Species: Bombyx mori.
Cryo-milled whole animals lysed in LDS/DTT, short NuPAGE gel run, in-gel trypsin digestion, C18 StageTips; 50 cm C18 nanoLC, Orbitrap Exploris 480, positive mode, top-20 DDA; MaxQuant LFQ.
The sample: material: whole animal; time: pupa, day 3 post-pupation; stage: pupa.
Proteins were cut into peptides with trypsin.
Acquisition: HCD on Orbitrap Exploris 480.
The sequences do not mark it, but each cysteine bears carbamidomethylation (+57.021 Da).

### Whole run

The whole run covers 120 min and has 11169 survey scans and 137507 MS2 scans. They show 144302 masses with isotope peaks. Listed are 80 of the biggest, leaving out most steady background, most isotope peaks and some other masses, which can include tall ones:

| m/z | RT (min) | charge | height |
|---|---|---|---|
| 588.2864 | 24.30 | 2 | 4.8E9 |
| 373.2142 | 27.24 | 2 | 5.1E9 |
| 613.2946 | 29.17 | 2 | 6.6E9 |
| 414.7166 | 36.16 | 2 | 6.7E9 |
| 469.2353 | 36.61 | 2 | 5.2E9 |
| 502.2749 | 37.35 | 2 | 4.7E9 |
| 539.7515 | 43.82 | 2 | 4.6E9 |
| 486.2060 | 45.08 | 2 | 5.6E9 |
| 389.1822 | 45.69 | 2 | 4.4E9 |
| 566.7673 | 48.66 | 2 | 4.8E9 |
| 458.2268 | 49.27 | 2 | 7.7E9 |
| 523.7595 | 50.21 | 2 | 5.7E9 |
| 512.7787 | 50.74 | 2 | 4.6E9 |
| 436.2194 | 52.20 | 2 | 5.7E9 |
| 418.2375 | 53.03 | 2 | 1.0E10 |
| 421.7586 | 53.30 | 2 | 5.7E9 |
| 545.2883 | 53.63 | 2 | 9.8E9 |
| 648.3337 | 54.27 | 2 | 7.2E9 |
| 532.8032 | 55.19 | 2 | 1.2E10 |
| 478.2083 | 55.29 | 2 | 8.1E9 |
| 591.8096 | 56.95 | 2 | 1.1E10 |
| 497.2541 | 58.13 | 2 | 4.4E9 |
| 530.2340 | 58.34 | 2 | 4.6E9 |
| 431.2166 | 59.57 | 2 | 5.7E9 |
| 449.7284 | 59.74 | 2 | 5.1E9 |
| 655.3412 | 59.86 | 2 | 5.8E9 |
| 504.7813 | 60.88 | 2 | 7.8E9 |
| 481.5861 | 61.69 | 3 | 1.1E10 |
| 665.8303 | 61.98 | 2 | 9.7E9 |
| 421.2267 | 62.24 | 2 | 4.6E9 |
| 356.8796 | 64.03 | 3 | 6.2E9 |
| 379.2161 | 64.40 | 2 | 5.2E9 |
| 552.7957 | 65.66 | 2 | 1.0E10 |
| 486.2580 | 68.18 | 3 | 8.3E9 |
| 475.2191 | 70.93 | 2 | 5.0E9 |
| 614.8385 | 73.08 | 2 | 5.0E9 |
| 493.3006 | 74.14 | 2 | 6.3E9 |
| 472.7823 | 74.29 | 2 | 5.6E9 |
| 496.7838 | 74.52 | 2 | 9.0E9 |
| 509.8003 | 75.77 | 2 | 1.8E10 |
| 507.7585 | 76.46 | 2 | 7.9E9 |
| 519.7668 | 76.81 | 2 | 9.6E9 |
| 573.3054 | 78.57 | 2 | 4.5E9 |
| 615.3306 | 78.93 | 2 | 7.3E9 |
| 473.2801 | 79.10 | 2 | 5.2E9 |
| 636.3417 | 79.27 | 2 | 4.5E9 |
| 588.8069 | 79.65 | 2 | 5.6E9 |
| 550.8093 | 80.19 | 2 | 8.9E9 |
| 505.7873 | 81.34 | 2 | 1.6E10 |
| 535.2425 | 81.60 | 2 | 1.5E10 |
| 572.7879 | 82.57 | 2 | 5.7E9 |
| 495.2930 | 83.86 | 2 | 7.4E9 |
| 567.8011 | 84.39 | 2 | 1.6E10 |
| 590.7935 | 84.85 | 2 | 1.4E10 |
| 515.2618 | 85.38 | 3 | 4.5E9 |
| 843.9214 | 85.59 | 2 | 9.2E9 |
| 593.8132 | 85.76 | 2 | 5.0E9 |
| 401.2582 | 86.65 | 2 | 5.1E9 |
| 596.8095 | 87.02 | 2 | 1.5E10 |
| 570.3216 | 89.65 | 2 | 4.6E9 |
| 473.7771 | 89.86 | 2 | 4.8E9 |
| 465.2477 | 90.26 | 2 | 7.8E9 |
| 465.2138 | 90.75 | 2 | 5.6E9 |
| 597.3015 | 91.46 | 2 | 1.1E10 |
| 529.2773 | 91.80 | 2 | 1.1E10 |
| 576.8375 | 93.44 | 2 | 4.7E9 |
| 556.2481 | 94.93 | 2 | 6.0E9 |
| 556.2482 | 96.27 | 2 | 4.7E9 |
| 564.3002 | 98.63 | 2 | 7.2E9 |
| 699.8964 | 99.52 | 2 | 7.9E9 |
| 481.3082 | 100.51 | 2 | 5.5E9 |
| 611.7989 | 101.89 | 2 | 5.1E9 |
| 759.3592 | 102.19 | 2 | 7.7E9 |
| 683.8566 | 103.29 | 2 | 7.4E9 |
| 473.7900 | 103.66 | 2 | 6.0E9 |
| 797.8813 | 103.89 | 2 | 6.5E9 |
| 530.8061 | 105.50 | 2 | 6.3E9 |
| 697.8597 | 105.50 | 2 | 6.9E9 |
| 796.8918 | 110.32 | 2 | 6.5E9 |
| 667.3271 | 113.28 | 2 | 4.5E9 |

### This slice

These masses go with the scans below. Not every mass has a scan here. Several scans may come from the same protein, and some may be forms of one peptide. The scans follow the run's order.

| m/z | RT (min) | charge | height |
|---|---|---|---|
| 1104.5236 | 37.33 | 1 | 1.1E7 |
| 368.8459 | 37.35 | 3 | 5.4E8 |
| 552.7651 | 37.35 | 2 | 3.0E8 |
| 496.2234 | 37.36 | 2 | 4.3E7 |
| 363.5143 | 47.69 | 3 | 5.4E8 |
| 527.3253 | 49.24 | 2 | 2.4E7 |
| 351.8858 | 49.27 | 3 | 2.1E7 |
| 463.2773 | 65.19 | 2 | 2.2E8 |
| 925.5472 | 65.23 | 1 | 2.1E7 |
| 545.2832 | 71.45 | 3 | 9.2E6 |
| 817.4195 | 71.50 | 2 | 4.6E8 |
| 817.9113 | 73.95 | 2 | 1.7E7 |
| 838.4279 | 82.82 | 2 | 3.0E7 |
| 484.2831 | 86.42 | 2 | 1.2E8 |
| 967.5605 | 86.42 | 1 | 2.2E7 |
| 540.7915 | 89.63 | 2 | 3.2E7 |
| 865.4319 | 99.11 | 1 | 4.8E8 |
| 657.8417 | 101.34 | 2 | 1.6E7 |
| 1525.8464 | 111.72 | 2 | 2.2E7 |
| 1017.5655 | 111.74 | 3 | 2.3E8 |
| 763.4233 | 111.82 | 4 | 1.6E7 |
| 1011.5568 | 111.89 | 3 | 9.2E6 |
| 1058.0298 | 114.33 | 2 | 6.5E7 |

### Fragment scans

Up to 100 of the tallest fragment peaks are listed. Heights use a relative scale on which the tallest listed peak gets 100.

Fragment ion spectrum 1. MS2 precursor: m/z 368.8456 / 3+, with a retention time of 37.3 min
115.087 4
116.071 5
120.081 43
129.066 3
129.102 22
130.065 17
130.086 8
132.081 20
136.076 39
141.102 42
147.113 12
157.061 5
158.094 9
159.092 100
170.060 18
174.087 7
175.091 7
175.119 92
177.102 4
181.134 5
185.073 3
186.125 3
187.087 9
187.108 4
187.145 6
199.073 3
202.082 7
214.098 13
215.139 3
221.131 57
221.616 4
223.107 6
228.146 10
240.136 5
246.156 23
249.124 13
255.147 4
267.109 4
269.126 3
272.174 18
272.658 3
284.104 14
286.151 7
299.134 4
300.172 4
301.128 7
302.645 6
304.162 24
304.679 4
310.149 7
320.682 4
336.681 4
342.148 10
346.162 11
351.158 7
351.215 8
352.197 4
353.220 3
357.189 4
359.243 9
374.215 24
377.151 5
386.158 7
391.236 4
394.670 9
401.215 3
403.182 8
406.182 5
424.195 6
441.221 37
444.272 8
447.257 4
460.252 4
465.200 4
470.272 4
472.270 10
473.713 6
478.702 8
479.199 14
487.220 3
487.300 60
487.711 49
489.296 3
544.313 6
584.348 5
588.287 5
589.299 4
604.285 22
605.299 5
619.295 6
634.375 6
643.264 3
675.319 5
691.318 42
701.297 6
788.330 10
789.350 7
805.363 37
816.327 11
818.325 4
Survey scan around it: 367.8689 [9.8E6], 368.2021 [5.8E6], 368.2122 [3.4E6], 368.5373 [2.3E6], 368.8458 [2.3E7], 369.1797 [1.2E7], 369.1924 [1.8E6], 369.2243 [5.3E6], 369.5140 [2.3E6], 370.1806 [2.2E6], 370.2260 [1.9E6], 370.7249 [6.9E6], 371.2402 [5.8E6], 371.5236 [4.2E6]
Ion assignments:
m/z 136.076: imm. Y
m/z 158.094: y1-NH3
m/z 159.092: imm. W
m/z 174.087: internal NS-CO
m/z 175.119: y1
m/z 202.082: internal NS
m/z 267.109: internal HE
m/z 269.126: y6³⁺
m/z 272.174: a2
m/z 286.151: y2-H2O
m/z 300.172: b2
m/z 301.128: internal WN
m/z 302.645: y4²⁺
m/z 304.162: y2
m/z 346.162: y5²⁺
m/z 394.670: y6-NH3²⁺
m/z 403.182: y6²⁺
m/z 424.195: y3-NH3
m/z 441.221: y3
m/z 487.220: y7-H2O²⁺
m/z 487.711: y7-NH3²⁺
m/z 604.285: y4
m/z 691.318: y5
m/z 788.330: y6-NH3
m/z 805.363: y6
Top candidate: LWNSYHER
Probability correct: 0.98
Alternatives: none found
Source protein: Aldo-keto reductase (ald1, H9IVS0)

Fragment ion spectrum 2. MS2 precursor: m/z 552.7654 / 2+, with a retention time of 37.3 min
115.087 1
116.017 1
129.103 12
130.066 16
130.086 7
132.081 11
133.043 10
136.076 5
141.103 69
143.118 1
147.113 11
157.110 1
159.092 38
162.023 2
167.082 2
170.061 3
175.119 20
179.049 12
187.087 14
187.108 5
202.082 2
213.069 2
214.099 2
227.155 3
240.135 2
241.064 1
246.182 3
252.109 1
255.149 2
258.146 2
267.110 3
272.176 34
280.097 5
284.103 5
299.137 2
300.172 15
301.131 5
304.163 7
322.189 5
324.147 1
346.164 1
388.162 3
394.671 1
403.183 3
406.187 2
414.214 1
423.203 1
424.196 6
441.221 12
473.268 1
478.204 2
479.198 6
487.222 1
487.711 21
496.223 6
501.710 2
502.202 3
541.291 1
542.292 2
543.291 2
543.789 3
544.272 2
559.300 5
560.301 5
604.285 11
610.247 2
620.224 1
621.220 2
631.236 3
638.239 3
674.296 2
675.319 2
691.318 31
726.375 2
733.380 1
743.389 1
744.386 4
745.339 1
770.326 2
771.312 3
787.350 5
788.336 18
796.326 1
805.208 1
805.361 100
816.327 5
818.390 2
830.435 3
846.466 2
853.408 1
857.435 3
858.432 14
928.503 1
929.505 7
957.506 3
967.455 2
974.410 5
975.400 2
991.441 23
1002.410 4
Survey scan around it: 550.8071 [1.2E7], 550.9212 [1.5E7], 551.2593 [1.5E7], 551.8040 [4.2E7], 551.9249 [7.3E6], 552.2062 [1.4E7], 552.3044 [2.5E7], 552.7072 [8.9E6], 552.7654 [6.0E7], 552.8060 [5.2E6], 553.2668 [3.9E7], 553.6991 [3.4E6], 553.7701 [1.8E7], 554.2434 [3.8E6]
Same neutral mass as scan 1, in a different charge state and at about the same time. Recurring here: scan 1's y1, y2, y3, y4, y5, y5²⁺, y6 and y6²⁺.
Ion assignments:
m/z 136.076: imm. Y
m/z 157.110: y1-H2O
m/z 159.092: imm. W
m/z 175.119: y1
m/z 202.082: internal NS
m/z 267.110: internal HE
m/z 272.176: a2
m/z 300.172: b2
m/z 301.131: internal WN
m/z 304.163: y2
m/z 346.164: y5²⁺
m/z 388.162: internal WNS
m/z 394.671: y6-NH3²⁺
m/z 403.183: y6²⁺
m/z 414.214: b3
m/z 424.196: y3-NH3
m/z 441.221: y3
m/z 487.222: y7-H2O²⁺
m/z 487.711: y7-NH3²⁺
m/z 496.223: y7²⁺
m/z 604.285: y4
m/z 674.296: y5-NH3
m/z 691.318: y5
m/z 787.350: y6-H2O
m/z 788.336: y6-NH3
m/z 805.361: y6
m/z 974.410: y7-NH3
m/z 991.441: y7
Top candidate: LWNSYHER
Probability correct: 0.99
Alternatives: none found
Source protein: Aldo-keto reductase (ald1, H9IVS0)

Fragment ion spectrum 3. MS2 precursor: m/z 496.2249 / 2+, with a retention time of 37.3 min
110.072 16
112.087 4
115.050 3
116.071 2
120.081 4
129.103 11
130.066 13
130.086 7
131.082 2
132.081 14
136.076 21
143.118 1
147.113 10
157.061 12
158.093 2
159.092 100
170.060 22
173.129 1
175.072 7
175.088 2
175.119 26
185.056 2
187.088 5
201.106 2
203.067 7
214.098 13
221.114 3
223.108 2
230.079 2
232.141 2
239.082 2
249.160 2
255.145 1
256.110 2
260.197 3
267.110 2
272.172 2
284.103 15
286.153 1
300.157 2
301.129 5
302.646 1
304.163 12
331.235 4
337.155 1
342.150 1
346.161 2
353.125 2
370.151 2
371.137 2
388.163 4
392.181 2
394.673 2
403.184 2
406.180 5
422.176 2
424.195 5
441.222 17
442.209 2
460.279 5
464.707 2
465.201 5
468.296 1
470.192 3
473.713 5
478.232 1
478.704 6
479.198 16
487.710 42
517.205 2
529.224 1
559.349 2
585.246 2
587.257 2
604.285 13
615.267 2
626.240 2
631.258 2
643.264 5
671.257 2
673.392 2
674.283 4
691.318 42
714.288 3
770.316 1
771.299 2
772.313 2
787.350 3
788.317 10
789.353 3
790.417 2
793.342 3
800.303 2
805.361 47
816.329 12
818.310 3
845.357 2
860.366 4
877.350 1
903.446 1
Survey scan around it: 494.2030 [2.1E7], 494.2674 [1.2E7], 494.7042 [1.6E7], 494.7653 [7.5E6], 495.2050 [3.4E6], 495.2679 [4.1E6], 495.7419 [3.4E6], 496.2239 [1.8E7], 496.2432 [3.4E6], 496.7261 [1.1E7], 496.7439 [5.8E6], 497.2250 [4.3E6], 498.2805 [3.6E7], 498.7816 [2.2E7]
Relative to scan 1, this peptide measures about 113.08 Da lighter. The two peak together, so the shorter may have broken off the longer in the ion source. Recurring here: scan 1's y2, y3, y4, y4²⁺, y5, y5²⁺, y6 and y6²⁺.
Ion assignments:
m/z 110.072: imm. H
m/z 112.087: imm. R-NH3
m/z 136.076: imm. Y
m/z 158.093: y1-NH3
m/z 159.092: imm. W
m/z 175.119: y1
m/z 267.110: internal HE
m/z 284.103: b2-NH3
m/z 286.153: y2-H2O
m/z 301.129: b2
m/z 302.646: y4²⁺
m/z 304.163: y2
m/z 337.155: y5-H2O²⁺
m/z 346.161: y5²⁺
m/z 370.151: b3-H2O
m/z 371.137: b3-NH3
m/z 388.163: b3
m/z 394.673: y6-NH3²⁺
m/z 403.184: y6²⁺
m/z 424.195: y3-NH3
m/z 441.222: y3
m/z 487.710: parent-NH3²⁺
m/z 517.205: internal SYHE
m/z 587.257: y4-NH3
m/z 604.285: y4
m/z 671.257: b5-NH3
m/z 691.318: y5
m/z 787.350: y6-H2O
m/z 800.303: b6-NH3
m/z 805.361: y6
Top candidate: WNSYHER
Probability correct: 0.99
Alternatives: none found
Source protein: Aldo-keto reductase (ald1, H9IVS0)

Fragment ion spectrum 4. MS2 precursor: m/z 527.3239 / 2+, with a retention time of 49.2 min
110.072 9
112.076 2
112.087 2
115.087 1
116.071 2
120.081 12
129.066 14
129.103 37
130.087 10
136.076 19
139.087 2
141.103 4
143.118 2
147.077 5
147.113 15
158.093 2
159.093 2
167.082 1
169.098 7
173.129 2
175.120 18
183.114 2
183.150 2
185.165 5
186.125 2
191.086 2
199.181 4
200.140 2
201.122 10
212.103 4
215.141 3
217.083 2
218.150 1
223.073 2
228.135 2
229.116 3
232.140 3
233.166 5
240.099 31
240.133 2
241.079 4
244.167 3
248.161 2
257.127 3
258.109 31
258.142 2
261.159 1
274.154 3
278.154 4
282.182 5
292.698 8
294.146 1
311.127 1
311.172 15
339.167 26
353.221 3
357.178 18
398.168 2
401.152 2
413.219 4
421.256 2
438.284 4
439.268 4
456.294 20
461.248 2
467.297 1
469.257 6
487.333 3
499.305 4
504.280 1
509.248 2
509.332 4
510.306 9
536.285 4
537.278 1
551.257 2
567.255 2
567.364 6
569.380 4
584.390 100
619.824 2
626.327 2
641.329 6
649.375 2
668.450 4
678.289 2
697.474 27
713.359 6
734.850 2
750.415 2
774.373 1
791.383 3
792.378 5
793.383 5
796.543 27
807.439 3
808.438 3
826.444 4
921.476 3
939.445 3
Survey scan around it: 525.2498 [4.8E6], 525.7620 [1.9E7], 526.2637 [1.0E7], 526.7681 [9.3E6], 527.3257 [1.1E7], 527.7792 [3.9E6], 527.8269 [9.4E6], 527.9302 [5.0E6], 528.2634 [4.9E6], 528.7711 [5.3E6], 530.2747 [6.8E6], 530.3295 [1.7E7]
Ion assignments:
m/z 112.087: imm. R-NH3
m/z 129.103: y1-H2O
m/z 130.087: y1-NH3
m/z 141.103: internal PA-CO
m/z 147.113: y1
m/z 169.098: internal PA
m/z 200.140: internal QV-CO
m/z 228.135: internal QV
m/z 240.099: b2-H2O
m/z 258.109: b2
m/z 282.182: internal IPA
m/z 292.698: y5²⁺
m/z 339.167: b3-H2O
m/z 357.178: b3
m/z 438.284: internal PALR
m/z 487.333: y4
m/z 567.364: y5-NH3
m/z 584.390: y5
m/z 697.474: y6
m/z 796.543: y7
Top candidate: EQVIPALRK
Probability correct: 0.85
Alternatives: none found
Source protein: Aldo-keto reductase (ald1, H9IVS0)

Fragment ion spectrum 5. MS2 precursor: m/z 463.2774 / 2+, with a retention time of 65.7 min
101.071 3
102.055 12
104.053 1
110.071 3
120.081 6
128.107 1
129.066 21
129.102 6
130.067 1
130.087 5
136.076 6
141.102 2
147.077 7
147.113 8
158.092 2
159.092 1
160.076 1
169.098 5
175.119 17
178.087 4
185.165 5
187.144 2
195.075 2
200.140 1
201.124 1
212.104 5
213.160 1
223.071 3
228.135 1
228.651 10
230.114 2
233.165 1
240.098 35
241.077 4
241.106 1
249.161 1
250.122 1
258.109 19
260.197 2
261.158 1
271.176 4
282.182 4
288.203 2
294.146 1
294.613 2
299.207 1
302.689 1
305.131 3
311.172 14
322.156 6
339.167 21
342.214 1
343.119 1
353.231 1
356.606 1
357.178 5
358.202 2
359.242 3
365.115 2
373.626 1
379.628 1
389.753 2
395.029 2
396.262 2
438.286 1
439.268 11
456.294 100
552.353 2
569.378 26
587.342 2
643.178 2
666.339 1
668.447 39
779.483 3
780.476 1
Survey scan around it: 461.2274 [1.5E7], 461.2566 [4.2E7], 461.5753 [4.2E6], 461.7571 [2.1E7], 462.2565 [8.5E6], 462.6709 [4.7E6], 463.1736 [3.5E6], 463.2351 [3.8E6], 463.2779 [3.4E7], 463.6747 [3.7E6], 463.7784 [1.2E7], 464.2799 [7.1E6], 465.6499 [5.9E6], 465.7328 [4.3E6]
Compared with scan 4, the neutral mass is about 128.09 Da lighter. Recurring here: that scan's b2 and b3. Shifted by that mass, divided by the ion's charge: that scan's y4 to 359.242 (y3 here), y5 to 456.294 (y4 here), y5²⁺ to 228.651 (y4²⁺ here), y6 to 569.378 (y5 here), y7 to 668.447 (y6 here).
Ion assignments:
m/z 101.071: imm. Q
m/z 102.055: a1
m/z 141.102: internal PA-CO
m/z 158.092: y1-NH3
m/z 169.098: internal PA
m/z 175.119: y1
m/z 185.165: internal VI-CO
m/z 200.140: internal QV-CO
m/z 213.160: internal VI
m/z 228.135: internal QV
m/z 228.651: y4²⁺
m/z 230.114: a2
m/z 240.098: b2-H2O
m/z 258.109: b2
m/z 271.176: y2-NH3
m/z 282.182: internal IPA
m/z 288.203: y2
m/z 339.167: b3-H2O
m/z 342.214: y3-NH3
m/z 357.178: b3
m/z 359.242: y3
m/z 438.286: y4-H2O
m/z 439.268: y4-NH3
m/z 456.294: y4
m/z 552.353: y5-NH3
m/z 569.378: y5
m/z 668.447: y6
m/z 779.483: y7-NH3
Top candidate: EQVIPALR
Probability correct: 0.99
Alternatives: none found
Source protein: Aldo-keto reductase (ald1, H9IVS0)

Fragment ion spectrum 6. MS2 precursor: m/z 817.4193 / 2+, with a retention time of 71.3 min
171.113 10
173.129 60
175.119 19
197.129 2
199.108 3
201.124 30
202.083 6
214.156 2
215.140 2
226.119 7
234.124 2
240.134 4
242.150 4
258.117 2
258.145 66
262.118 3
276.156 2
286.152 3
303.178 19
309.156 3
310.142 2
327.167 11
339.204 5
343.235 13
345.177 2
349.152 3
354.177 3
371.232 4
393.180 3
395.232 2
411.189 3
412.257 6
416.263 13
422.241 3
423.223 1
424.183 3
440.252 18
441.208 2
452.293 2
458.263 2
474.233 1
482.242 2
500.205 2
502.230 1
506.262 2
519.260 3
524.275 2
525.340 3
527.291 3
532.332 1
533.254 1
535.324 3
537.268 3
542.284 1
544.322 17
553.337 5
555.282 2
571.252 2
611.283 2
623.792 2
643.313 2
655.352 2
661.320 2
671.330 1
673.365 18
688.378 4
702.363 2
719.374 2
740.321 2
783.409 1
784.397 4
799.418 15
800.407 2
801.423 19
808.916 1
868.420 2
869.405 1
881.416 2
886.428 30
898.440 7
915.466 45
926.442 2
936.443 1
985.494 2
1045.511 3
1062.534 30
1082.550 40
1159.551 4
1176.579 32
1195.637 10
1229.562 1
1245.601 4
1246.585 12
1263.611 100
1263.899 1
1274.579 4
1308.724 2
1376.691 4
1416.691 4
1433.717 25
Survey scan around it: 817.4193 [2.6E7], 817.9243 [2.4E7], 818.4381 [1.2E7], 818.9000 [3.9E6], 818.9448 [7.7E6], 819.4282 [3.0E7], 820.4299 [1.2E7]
Ion assignments:
m/z 171.113: internal IG
m/z 173.129: a2
m/z 175.119: y1
m/z 201.124: b2
m/z 202.083: internal SN
m/z 214.156: internal QI-CO
m/z 234.124: internal NF-CO
m/z 240.134: b3-H2O
m/z 242.150: internal QI
m/z 258.145: b3
m/z 262.118: internal NF
m/z 286.152: y2-NH3
m/z 303.178: y2
m/z 343.235: a4
m/z 349.152: internal SNF
m/z 371.232: b4
m/z 416.263: y3
m/z 440.252: b5-H2O
m/z 458.263: b5
m/z 527.291: y4-NH3
m/z 544.322: y4
m/z 555.282: b6-NH3
m/z 623.792: y10-NH3²⁺
m/z 655.352: y5-H2O
m/z 673.365: y5
m/z 719.374: b7
m/z 783.409: y6-H2O
m/z 784.397: y6-NH3
m/z 801.423: y6
m/z 898.440: y7-NH3
m/z 915.466: y7
m/z 1045.511: y8-NH3
m/z 1062.534: y8
m/z 1159.551: y9-NH3
m/z 1176.579: y9
m/z 1245.601: y10-H2O
m/z 1246.585: y10-NH3
m/z 1263.611: y10
m/z 1376.691: y11
m/z 1416.691: y12-NH3
m/z 1433.717: y12
Top candidate: SIGISNFNQEQIQR
Probability correct: 0.99
Alternatives: none found
Source protein: Aldo-keto reductase (ald1, H9IVS0)

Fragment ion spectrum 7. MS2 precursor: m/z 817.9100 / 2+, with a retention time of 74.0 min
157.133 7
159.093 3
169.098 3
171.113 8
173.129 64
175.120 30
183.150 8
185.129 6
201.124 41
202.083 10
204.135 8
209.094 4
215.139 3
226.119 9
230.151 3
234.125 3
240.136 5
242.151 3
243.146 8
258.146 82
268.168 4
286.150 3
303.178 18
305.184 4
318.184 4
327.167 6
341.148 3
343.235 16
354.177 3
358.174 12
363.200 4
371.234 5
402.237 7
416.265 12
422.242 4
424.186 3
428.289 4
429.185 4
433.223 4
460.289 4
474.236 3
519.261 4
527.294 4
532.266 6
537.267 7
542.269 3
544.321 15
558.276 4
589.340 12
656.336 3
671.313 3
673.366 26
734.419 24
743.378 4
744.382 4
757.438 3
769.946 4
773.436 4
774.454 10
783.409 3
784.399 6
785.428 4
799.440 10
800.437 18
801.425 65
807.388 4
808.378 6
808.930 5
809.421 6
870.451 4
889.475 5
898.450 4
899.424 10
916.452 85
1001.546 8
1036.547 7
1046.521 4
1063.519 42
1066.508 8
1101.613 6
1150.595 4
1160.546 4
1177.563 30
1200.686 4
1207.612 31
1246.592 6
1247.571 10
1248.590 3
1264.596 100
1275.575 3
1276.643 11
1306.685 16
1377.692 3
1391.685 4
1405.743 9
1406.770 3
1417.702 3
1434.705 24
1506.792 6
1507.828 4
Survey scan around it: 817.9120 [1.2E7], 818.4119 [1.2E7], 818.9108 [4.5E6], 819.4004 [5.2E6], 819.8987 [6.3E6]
Relative to scan 6, the neutral mass is about 0.98 Da heavier. Recurring here: scan 6's b3, b4, y1, y2, y3, y4, y5 and y6. Moved by the same mass: scan 6's y7 to 916.452, y8 to 1063.519, y9 to 1177.563, y10 to 1264.596, y11 to 1377.692.
Ion assignments:
m/z 171.113: internal IG
m/z 173.129: a2
m/z 175.120: y1
m/z 201.124: b2
m/z 202.083: internal SN
m/z 230.151: a3
m/z 240.136: b3-H2O
m/z 242.151: internal QI
m/z 258.146: b3
m/z 286.150: y2-NH3
m/z 303.178: y2
m/z 343.235: a4
m/z 371.234: b4
m/z 416.265: y3
m/z 527.294: y4-NH3
m/z 532.266: y8²⁺
m/z 544.321: y4
m/z 656.336: y5-NH3
m/z 673.366: y5
m/z 783.409: y6-H2O
m/z 784.399: y6-NH3
m/z 801.425: y6
m/z 899.424: y7-NH3
m/z 916.452: y7
m/z 1063.519: y8
m/z 1160.546: y9-NH3
m/z 1177.563: y9
m/z 1246.592: y10-H2O
m/z 1247.571: y10-NH3
m/z 1264.596: y10
m/z 1377.692: y11
m/z 1434.705: y12
Top candidate: SIGISNFN[Deamidated]QEQIQR
Probability correct: 0.99
Alternatives: none found
Source protein: Aldo-keto reductase (ald1, H9IVS0)

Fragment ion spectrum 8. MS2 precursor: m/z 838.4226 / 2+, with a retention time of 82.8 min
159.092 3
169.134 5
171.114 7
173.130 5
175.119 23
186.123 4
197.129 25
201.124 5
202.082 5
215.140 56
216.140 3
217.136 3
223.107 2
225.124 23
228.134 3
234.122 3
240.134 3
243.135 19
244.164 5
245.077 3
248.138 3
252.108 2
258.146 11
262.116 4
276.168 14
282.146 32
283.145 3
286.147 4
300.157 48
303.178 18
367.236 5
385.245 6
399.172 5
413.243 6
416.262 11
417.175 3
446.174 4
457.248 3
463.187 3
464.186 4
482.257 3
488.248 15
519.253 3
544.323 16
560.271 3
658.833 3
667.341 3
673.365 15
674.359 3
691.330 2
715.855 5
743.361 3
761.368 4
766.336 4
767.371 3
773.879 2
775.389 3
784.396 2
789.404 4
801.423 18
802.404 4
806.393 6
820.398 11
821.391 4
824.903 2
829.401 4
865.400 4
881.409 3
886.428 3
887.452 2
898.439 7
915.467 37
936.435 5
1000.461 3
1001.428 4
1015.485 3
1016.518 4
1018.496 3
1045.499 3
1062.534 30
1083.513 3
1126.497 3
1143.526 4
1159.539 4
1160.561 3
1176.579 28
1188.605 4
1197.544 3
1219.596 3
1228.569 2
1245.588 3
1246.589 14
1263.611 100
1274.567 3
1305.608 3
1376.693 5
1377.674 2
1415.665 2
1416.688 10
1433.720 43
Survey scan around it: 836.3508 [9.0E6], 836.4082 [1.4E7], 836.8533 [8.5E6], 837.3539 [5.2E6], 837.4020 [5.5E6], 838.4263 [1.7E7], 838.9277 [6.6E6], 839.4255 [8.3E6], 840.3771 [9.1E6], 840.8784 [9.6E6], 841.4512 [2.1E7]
Against scan 6, this peptide measures about 42.01 Da heavier. The peaks in common include scan 6's y5, y6, y7, y8, y9, y10, y11 and y12. Moved by the same mass: that scan's b2 to 243.135, b3 to 300.157, b4 to 413.243.
Ion assignments:
m/z 171.114: internal IG
m/z 173.130: internal IS-CO
m/z 175.119: y1
m/z 201.124: internal IS
m/z 202.082: internal SN
m/z 215.140: a2
m/z 225.124: b2-H2O
m/z 240.134: internal GIS-H2O
m/z 243.135: b2
m/z 258.146: internal GIS
m/z 282.146: b3-H2O
m/z 300.157: b3
m/z 303.178: y2
m/z 385.245: a4
m/z 413.243: b4
m/z 416.262: y3
m/z 482.257: b5-H2O
m/z 544.323: y4
m/z 673.365: y5
m/z 784.396: y6-NH3
m/z 801.423: y6
m/z 898.439: y7-NH3
m/z 915.467: y7
m/z 1062.534: y8
m/z 1176.579: y9
m/z 1246.589: y10-NH3
m/z 1263.611: y10
m/z 1376.693: y11
m/z 1416.688: y12-NH3
m/z 1433.720: y12
Top candidate: [Acetyl]-SIGISNFNQEQIQR
Probability correct: 0.80
Alternatives: none found
Source protein: Aldo-keto reductase (ald1, H9IVS0), if the peptide is right

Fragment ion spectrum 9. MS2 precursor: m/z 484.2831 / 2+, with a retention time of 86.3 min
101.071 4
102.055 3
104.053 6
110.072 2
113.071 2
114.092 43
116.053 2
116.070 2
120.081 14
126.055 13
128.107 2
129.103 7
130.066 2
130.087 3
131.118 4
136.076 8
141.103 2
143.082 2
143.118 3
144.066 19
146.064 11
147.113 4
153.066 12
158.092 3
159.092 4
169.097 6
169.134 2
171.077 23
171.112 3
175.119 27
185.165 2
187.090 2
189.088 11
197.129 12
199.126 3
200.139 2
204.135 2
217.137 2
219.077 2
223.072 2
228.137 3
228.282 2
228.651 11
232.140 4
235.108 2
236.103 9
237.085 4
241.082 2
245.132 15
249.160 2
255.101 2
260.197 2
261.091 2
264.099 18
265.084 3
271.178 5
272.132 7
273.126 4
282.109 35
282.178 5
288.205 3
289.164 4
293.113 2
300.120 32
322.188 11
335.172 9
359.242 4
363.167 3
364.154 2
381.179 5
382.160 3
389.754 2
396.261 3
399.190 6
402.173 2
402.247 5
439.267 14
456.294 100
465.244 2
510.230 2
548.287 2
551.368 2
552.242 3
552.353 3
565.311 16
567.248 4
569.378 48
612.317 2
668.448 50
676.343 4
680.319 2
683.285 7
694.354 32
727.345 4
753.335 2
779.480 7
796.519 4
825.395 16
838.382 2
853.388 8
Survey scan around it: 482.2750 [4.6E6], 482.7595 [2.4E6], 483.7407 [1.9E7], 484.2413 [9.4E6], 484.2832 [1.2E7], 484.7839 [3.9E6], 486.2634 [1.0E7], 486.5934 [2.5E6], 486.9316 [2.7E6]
Compared with scan 5, this peptide measures about 42.01 Da heavier. Shared peaks include that scan's y1, y2, y3, y4, y4²⁺, y5 and y6. Shifted by that mass: that scan's b2 to 300.120, b3 to 399.190.
Ion assignments:
m/z 101.071: imm. Q
m/z 102.055: imm. E
m/z 141.103: internal PA-CO
m/z 144.066: a1
m/z 158.092: y1-NH3
m/z 169.097: internal PA
m/z 175.119: y1
m/z 200.139: internal QV-CO
m/z 228.137: internal QV
m/z 228.651: y4²⁺
m/z 271.178: y2-NH3
m/z 282.109: b2-H2O
m/z 288.205: y2
m/z 300.120: b2
m/z 359.242: y3
m/z 381.179: b3-H2O
m/z 382.160: b3-NH3
m/z 399.190: b3
m/z 439.267: y4-NH3
m/z 456.294: y4
m/z 552.353: y5-NH3
m/z 569.378: y5
m/z 668.448: y6
m/z 779.480: y7-NH3
Top candidate: [Acetyl]-EQVIPALR
Probability correct: 0.85
Alternatives: none found
Source protein: Aldo-keto reductase (ald1, H9IVS0)

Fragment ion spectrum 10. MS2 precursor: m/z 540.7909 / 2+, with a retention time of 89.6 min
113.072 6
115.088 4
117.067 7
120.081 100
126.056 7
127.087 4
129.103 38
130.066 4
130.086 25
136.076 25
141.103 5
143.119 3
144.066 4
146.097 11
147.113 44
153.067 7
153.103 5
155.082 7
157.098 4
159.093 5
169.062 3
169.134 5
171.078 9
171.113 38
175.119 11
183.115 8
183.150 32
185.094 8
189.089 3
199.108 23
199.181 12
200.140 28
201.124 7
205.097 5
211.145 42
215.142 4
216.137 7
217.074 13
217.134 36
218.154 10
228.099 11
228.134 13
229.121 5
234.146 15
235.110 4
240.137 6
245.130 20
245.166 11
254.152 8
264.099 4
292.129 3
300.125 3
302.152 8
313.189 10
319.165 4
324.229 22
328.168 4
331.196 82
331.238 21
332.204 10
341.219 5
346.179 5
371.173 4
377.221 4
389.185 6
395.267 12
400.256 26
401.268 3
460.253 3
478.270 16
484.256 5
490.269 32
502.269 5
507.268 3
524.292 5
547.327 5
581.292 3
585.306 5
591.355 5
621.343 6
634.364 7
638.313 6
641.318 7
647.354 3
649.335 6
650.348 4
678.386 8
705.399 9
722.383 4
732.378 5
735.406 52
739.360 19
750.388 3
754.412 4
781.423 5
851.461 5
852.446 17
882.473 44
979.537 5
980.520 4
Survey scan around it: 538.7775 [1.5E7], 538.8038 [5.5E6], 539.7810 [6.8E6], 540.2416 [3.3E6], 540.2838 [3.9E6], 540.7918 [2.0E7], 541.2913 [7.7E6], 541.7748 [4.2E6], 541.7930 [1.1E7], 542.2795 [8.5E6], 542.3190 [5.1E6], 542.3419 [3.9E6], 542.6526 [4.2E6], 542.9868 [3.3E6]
Ion assignments:
m/z 120.081: imm. F
m/z 129.103: y1-H2O
m/z 130.086: y1-NH3
m/z 147.113: y1
m/z 157.098: internal PS-CO
m/z 171.113: a2
m/z 183.115: internal SL-H2O
m/z 185.094: internal PS
m/z 199.108: b2
m/z 201.124: internal SL
m/z 205.097: internal FG
m/z 216.137: y2-H2O
m/z 217.134: internal PF-CO
m/z 234.146: y2
m/z 245.130: internal PF
m/z 292.129: internal FGS
m/z 302.152: internal PFG
m/z 313.189: y3-H2O
m/z 328.168: b3-H2O
m/z 331.196: y3
m/z 346.179: b3
m/z 389.185: internal PFGS
m/z 460.253: y4-H2O
m/z 478.270: y4
m/z 490.269: y9²⁺
m/z 502.269: internal PFGSL
m/z 585.306: b6-H2O
m/z 591.355: y5
m/z 649.335: internal PFGSLF
m/z 678.386: y6
m/z 732.378: b7-H2O
m/z 735.406: y7
m/z 750.388: b7
m/z 882.473: y8
m/z 979.537: y9
Top candidate: TPFGSLFPSK
Probability correct: 0.99
Alternatives: none found
Source protein: Aldo-keto reductase (ald1, H9IVS0)

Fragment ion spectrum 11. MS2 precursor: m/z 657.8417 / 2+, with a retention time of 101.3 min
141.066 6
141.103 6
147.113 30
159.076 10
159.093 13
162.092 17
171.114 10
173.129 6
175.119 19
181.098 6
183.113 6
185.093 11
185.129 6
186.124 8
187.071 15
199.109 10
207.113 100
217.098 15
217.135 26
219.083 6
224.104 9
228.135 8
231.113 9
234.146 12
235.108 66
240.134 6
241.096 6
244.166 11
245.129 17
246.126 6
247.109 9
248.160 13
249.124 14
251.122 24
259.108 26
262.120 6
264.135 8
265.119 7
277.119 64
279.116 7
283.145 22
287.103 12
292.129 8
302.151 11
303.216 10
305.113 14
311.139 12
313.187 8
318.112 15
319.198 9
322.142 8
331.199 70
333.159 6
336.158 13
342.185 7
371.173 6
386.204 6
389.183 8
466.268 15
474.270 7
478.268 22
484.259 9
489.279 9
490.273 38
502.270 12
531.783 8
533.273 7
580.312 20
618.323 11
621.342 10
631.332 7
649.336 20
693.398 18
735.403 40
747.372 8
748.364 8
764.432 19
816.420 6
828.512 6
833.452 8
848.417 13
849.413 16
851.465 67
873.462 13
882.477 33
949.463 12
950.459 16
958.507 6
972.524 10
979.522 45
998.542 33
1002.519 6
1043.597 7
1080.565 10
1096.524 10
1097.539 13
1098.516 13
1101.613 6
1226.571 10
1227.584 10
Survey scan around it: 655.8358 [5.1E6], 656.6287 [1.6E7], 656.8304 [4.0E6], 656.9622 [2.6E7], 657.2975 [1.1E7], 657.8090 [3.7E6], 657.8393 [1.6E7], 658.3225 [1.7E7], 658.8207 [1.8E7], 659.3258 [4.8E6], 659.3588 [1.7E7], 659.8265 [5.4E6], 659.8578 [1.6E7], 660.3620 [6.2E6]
Against scan 10, this peptide measures about 234.10 Da heavier. Recurring here: scan 10's y1, y2, y3, y4, y7, y8, y9 and y9²⁺.
Ion assignments:
m/z 147.113: y1
m/z 207.113: a2
m/z 217.098: b2-H2O
m/z 234.146: y2
m/z 235.108: b2
m/z 292.129: internal FGS
m/z 302.151: internal PFG
m/z 313.187: y3-H2O
m/z 331.199: y3
m/z 336.158: b3
m/z 389.183: internal PFGS
m/z 478.268: y4
m/z 490.273: y9²⁺
m/z 502.270: internal PFGSL
m/z 531.783: y10-H2O²⁺
m/z 649.336: parent-NH3²⁺
m/z 735.403: y7
m/z 882.477: y8
m/z 979.522: y9
m/z 1080.565: y10
Top candidate: AYTPFGSLFPSK
Probability correct: 0.99
Alternatives: none found
Source protein: Aldo-keto reductase (ald1, H9IVS0)

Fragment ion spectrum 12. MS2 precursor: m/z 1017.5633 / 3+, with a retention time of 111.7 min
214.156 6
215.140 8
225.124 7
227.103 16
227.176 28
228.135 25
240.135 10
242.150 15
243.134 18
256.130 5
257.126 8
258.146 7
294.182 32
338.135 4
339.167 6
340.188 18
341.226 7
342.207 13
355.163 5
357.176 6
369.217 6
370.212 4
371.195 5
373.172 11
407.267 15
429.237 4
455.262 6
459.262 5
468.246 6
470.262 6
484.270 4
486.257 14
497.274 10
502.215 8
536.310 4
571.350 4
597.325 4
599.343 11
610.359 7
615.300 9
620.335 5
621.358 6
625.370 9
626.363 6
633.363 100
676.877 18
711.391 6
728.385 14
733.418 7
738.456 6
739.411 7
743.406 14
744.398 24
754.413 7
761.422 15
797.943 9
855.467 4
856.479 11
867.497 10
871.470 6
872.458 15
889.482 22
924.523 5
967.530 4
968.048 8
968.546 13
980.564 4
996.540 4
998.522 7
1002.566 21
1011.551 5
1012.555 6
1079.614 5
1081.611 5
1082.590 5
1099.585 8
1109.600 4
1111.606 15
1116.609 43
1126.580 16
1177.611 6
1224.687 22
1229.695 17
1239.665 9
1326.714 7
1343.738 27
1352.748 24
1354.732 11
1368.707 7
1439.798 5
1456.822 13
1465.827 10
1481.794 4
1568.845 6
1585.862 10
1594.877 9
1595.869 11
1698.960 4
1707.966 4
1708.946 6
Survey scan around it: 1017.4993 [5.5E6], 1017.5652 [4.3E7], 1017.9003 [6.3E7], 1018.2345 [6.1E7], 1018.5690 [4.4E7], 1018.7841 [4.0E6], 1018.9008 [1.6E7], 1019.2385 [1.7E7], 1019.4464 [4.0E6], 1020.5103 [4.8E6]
Ion assignments:
m/z 214.156: internal LQ-CO
m/z 215.140: internal LE-CO
m/z 225.124: internal LE-H2O
m/z 227.103: internal PE
m/z 227.176: b2
m/z 228.135: internal LN
m/z 240.135: internal EK-H2O
m/z 242.150: internal LQ
m/z 243.134: internal LE
m/z 256.130: internal PSA
m/z 257.126: internal QQ
m/z 258.146: internal EK
m/z 294.182: y2
m/z 339.167: internal ELN-H2O
m/z 340.188: internal PEL
m/z 342.207: b3
m/z 355.163: internal QPE
m/z 357.176: internal ELN
m/z 369.217: internal PSAL
m/z 370.212: internal LQQ
m/z 371.195: internal QIE
m/z 373.172: internal IDSG
m/z 407.267: y3
m/z 429.237: b4
m/z 455.262: internal LNLN
m/z 468.246: b5-H2O
m/z 470.262: internal IELN
m/z 486.257: b5
m/z 497.274: internal PSALQ
m/z 536.310: y4
m/z 571.350: a6
m/z 599.343: b6
m/z 610.359: internal PSALQI
m/z 633.363: y5
m/z 676.877: b13²⁺
m/z 728.385: b7
m/z 733.418: b14²⁺
m/z 743.406: y6-H2O
m/z 744.398: y6-NH3
m/z 761.422: y6
m/z 797.943: b15²⁺
m/z 856.479: b8
m/z 871.470: y7-H2O
m/z 872.458: y7-NH3
m/z 889.482: y7
m/z 968.048: b18²⁺
m/z 968.546: b18²⁺ iso1
m/z 1002.566: y8
m/z 1081.611: b20²⁺
m/z 1099.585: y9-NH3
m/z 1111.606: b11
m/z 1116.609: y9
m/z 1224.687: b12
m/z 1229.695: y10
m/z 1326.714: y11-NH3
m/z 1343.738: y11
m/z 1352.748: b13
m/z 1439.798: y12-NH3
m/z 1456.822: y12
m/z 1465.827: b14
m/z 1568.845: y13-NH3
m/z 1585.862: y13
m/z 1594.877: b15
m/z 1595.869: b15 iso1
m/z 1698.960: y14
m/z 1707.966: b16
Top candidate: IIDSGLEKPSALQIELNLNLQQPELFK
Probability correct: 0.99
Alternatives: none found
Source protein: Aldo-keto reductase (ald1, H9IVS0)

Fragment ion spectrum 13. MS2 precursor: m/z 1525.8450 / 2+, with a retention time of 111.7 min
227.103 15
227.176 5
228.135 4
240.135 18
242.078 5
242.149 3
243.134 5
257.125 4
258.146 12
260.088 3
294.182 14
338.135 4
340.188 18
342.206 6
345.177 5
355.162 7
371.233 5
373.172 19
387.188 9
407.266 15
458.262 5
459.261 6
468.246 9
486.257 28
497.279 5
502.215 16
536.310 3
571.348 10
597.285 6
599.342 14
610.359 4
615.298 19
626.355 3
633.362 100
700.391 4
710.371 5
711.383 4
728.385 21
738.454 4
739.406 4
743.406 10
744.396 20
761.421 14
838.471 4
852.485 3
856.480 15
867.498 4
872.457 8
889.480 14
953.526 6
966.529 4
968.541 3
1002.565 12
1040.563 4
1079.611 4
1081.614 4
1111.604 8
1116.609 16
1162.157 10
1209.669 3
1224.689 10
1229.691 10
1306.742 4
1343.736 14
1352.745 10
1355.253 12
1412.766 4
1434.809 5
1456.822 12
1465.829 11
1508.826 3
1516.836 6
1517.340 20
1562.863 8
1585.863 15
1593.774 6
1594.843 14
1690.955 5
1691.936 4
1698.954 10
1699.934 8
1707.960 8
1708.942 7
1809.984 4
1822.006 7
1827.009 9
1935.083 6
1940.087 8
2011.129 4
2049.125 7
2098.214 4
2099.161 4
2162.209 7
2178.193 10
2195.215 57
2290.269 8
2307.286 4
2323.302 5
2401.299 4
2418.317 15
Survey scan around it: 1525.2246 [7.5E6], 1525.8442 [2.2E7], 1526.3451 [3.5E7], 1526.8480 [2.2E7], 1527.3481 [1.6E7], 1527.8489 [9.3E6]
The same neutral mass as scan 12, in a different charge state and at about the same time. The peaks in common include that scan's y7, y8, y9, y10, y11, y12, y13 and y14.
Ion assignments:
m/z 227.103: internal PE
m/z 227.176: b2
m/z 228.135: internal LN
m/z 240.135: internal EK-H2O
m/z 242.078: internal DSG-H2O
m/z 242.149: internal LQ
m/z 243.134: internal LE
m/z 257.125: internal QQ
m/z 258.146: internal EK
m/z 260.088: internal DSG
m/z 294.182: y2
m/z 340.188: internal PEL
m/z 342.206: b3
m/z 355.162: internal QPE
m/z 371.233: internal LEK
m/z 373.172: internal IDSG
m/z 387.188: internal SGLE
m/z 407.266: y3
m/z 458.262: a5
m/z 468.246: b5-H2O
m/z 486.257: b5
m/z 536.310: y4
m/z 571.348: a6
m/z 599.342: b6
m/z 610.359: internal PSALQI
m/z 633.362: y5
m/z 700.391: a7
m/z 710.371: b7-H2O
m/z 728.385: b7
m/z 743.406: y6-H2O
m/z 744.396: y6-NH3
m/z 761.421: y6
m/z 838.471: b8-H2O
m/z 856.480: b8
m/z 872.457: y7-NH3
m/z 889.480: y7
m/z 953.526: b9
m/z 1002.565: y8
m/z 1040.563: b10
m/z 1081.614: b20²⁺
m/z 1111.604: b11
m/z 1116.609: y9
m/z 1162.157: y20²⁺
m/z 1209.669: b22²⁺
m/z 1224.689: b12
m/z 1229.691: y10
m/z 1343.736: y11
m/z 1352.745: b13
m/z 1355.253: y24²⁺
m/z 1412.766: y25²⁺
m/z 1456.822: y12
m/z 1465.829: b14
m/z 1516.836: parent-H2O²⁺
m/z 1517.340: parent-NH3²⁺
m/z 1585.863: y13
m/z 1698.954: y14
m/z 1707.960: b16
m/z 1809.984: y15-NH3
m/z 1822.006: b17
m/z 1827.009: y15
m/z 1935.083: b18
m/z 1940.087: y16
m/z 2011.129: y17
m/z 2049.125: b19
m/z 2162.209: b20
m/z 2178.193: y19-NH3
m/z 2195.215: y19
m/z 2290.269: b21
m/z 2323.302: y20
m/z 2401.299: b22-NH3
m/z 2418.317: b22
Top candidate: IIDSGLEKPSALQIELNLNLQQPELFK
Probability correct: 0.99
Alternatives: none found
Source protein: Aldo-keto reductase (ald1, H9IVS0)

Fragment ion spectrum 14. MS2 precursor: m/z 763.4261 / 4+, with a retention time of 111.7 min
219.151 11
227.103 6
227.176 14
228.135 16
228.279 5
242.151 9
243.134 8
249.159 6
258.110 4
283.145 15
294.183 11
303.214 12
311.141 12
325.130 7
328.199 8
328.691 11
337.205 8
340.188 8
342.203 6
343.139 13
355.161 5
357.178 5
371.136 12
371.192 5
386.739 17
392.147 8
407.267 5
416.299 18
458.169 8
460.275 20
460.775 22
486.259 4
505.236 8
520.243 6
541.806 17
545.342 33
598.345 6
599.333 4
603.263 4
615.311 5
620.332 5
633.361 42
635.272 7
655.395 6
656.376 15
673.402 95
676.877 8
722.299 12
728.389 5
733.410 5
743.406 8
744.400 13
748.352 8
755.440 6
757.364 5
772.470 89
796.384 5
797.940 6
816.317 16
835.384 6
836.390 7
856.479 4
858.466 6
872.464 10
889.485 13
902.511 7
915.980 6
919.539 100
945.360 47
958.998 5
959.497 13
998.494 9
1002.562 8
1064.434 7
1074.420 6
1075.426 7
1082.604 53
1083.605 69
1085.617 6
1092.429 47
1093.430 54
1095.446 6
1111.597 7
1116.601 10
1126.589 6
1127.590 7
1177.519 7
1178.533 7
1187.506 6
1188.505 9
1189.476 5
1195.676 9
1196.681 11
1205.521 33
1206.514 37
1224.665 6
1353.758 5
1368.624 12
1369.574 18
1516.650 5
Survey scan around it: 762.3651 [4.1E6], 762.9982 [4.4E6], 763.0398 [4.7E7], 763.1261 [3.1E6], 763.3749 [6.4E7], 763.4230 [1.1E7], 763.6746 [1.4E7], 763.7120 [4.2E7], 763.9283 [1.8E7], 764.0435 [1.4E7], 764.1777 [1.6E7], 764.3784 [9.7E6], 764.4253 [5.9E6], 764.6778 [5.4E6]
The same neutral mass as scan 13, at another charge and at about the same time. Shared peaks include that scan's b11, b12, y2, y3, y5, y7, y8 and y9.
Ion assignments:
m/z 227.176: b2
m/z 294.183: y2
m/z 342.203: b3
m/z 407.267: y3
m/z 486.259: b5
m/z 599.333: b6
m/z 633.361: y5
m/z 676.877: b13²⁺
m/z 728.389: b7
m/z 733.410: b14²⁺
m/z 743.406: y6-H2O
m/z 744.400: y6-NH3
m/z 797.940: b15²⁺
m/z 856.479: b8
m/z 872.464: y7-NH3
m/z 889.485: y7
m/z 902.511: b17-H2O²⁺
m/z 1002.562: y8
m/z 1083.605: a11
m/z 1111.597: b11
m/z 1116.601: y9
m/z 1224.665: b12
Top candidate: IIDSGLEKPSALQIELNLNLQQPELFK
Probability correct: 0.90
Alternatives: none found
Source protein: Aldo-keto reductase (ald1, H9IVS0)

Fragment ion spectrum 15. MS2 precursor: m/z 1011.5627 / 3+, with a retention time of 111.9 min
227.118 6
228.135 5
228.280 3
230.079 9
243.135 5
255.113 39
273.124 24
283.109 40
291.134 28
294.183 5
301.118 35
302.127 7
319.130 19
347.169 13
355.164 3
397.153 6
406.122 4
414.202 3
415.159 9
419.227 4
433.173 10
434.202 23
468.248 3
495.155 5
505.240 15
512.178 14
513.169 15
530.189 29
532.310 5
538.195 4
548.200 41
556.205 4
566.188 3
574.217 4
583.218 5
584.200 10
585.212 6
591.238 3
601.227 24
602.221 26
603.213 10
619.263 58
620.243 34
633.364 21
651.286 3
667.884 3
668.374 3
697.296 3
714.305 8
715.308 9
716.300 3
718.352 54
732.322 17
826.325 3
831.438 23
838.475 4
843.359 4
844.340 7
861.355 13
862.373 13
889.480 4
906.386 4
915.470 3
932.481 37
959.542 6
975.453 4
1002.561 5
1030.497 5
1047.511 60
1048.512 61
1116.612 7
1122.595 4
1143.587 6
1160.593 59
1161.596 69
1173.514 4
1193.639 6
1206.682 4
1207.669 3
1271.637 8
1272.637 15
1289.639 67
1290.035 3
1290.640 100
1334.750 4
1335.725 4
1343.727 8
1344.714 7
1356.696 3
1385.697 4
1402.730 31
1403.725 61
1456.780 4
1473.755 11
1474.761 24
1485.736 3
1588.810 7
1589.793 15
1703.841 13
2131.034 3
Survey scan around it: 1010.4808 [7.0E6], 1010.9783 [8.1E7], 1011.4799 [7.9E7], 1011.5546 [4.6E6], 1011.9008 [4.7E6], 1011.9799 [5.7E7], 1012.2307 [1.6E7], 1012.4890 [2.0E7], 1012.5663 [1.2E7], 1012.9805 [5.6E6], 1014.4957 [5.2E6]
Ion assignments:
m/z 294.183: y2
m/z 468.248: b5
m/z 633.364: y5
m/z 667.884: b13²⁺
m/z 838.475: b8
m/z 889.480: y7
m/z 1002.561: y8
m/z 1116.612: y9
m/z 1206.682: b12
m/z 1334.750: b13
m/z 1343.727: y11
Top candidate: IID[Dehydrated]SGLEKPSALQIELNLNLQQPELFK
Probability correct: 0.15
Alternatives: IIDS[Dehydrated]GLEKPSALQIELNLNLQQPELFK, 0.10; IIDSGLE[Dehydrated]KPSALQIELNLNLQQPELFK, 0.05
The fragments leave the site open.
Source protein: Aldo-keto reductase (ald1, H9IVS0), if the peptide is right

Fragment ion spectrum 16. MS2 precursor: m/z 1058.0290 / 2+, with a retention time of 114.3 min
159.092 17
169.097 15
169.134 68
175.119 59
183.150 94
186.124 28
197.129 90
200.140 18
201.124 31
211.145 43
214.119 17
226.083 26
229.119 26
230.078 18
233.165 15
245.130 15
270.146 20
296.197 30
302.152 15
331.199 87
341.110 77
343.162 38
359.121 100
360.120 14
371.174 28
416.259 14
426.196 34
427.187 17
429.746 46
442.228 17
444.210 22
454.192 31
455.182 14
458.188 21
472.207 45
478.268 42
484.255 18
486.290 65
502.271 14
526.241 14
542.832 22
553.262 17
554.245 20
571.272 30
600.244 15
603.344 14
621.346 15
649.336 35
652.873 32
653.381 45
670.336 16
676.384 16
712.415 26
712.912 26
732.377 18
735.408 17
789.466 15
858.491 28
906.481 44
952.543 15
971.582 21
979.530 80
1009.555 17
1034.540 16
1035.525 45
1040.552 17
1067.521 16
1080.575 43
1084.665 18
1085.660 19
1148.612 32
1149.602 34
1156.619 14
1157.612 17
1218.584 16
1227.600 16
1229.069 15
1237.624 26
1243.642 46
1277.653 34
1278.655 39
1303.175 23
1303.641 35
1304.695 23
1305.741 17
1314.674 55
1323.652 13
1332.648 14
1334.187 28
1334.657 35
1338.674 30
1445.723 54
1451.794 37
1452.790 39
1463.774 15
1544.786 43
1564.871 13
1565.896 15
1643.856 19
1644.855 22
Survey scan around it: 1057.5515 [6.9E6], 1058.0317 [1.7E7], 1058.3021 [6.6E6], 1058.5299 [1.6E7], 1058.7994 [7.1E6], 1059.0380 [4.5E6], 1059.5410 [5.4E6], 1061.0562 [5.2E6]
Compared with scan 11, the neutral mass is about 800.37 Da heavier. Shared peaks include scan 11's y3, y4, y7, y9 and y10.
Ion assignments:
m/z 226.083: b2-H2O
m/z 302.152: internal VMA
m/z 331.199: y3
m/z 341.110: b3-H2O
m/z 343.162: internal NDI
m/z 359.121: b3
m/z 442.228: internal NDIV
m/z 444.210: a4
m/z 454.192: b4-H2O
m/z 455.182: b4-NH3
m/z 472.207: b4
m/z 478.268: y4
m/z 502.271: internal PFGSL
m/z 553.262: b5-H2O
m/z 554.245: b5-NH3
m/z 571.272: b5
m/z 649.336: y12-NH3²⁺
m/z 670.336: b6
m/z 735.408: y7
m/z 979.530: y9
m/z 1080.575: y10
m/z 1243.642: y11
m/z 1314.674: y12
m/z 1445.723: y13
m/z 1544.786: y14
m/z 1643.856: y15
m/z 1644.855: y15 iso1
Top candidate: ENDIVVMAYTPFGSLFPSK
Probability correct: 0.99
Alternatives: none found
Source protein: Aldo-keto reductase (ald1, H9IVS0)

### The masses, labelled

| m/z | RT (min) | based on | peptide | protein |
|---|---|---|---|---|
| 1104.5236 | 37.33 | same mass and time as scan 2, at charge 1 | LWNSYHER | ald1 |
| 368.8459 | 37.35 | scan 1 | LWNSYHER | ald1 |
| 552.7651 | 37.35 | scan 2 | LWNSYHER | ald1 |
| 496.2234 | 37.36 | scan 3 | WNSYHER | ald1 |
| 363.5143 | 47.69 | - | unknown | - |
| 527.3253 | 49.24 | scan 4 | EQVIPALRK | ald1 |
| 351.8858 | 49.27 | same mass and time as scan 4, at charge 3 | EQVIPALRK | ald1 |
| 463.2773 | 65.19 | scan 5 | EQVIPALR | ald1 |
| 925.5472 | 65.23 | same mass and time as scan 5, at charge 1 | EQVIPALR | ald1 |
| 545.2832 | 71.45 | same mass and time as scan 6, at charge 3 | SIGISNFNQEQIQR | ald1 |
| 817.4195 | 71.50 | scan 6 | SIGISNFNQEQIQR | ald1 |
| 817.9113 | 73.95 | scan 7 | SIGISNFN[Deamidated]QEQIQR | ald1 |
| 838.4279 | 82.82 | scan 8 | [Acetyl]-SIGISNFNQEQIQR (uncertain) | ald1, if the peptide is right |
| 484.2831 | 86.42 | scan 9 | [Acetyl]-EQVIPALR | ald1 |
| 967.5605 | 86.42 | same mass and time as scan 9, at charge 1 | [Acetyl]-EQVIPALR | ald1 |
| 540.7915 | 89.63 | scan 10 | TPFGSLFPSK | ald1 |
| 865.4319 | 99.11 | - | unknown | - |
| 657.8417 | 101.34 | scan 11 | AYTPFGSLFPSK | ald1 |
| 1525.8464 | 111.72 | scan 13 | IIDSGLEKPSALQIELNLNLQQPELFK | ald1 |
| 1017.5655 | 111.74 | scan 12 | IIDSGLEKPSALQIELNLNLQQPELFK | ald1 |
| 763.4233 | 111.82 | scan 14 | IIDSGLEKPSALQIELNLNLQQPELFK | ald1 |
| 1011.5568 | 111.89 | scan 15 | IID[Dehydrated]SGLEKPSALQIELNLNLQQPELFK (only a guess) | ald1, if the peptide is right |
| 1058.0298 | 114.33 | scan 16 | ENDIVVMAYTPFGSLFPSK | ald1 |

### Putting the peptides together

- Scans 1, 2, 3, 4, 5, 6, 7, 9, 10, 11, 12, 13, 14 and 16: 9 peptides of Aldo-keto reductase (ald1, H9IVS0). These scans cover residues 115-131, 182-222 and 226-244 of its 340 residues. Scans 8 and 15 may belong here too.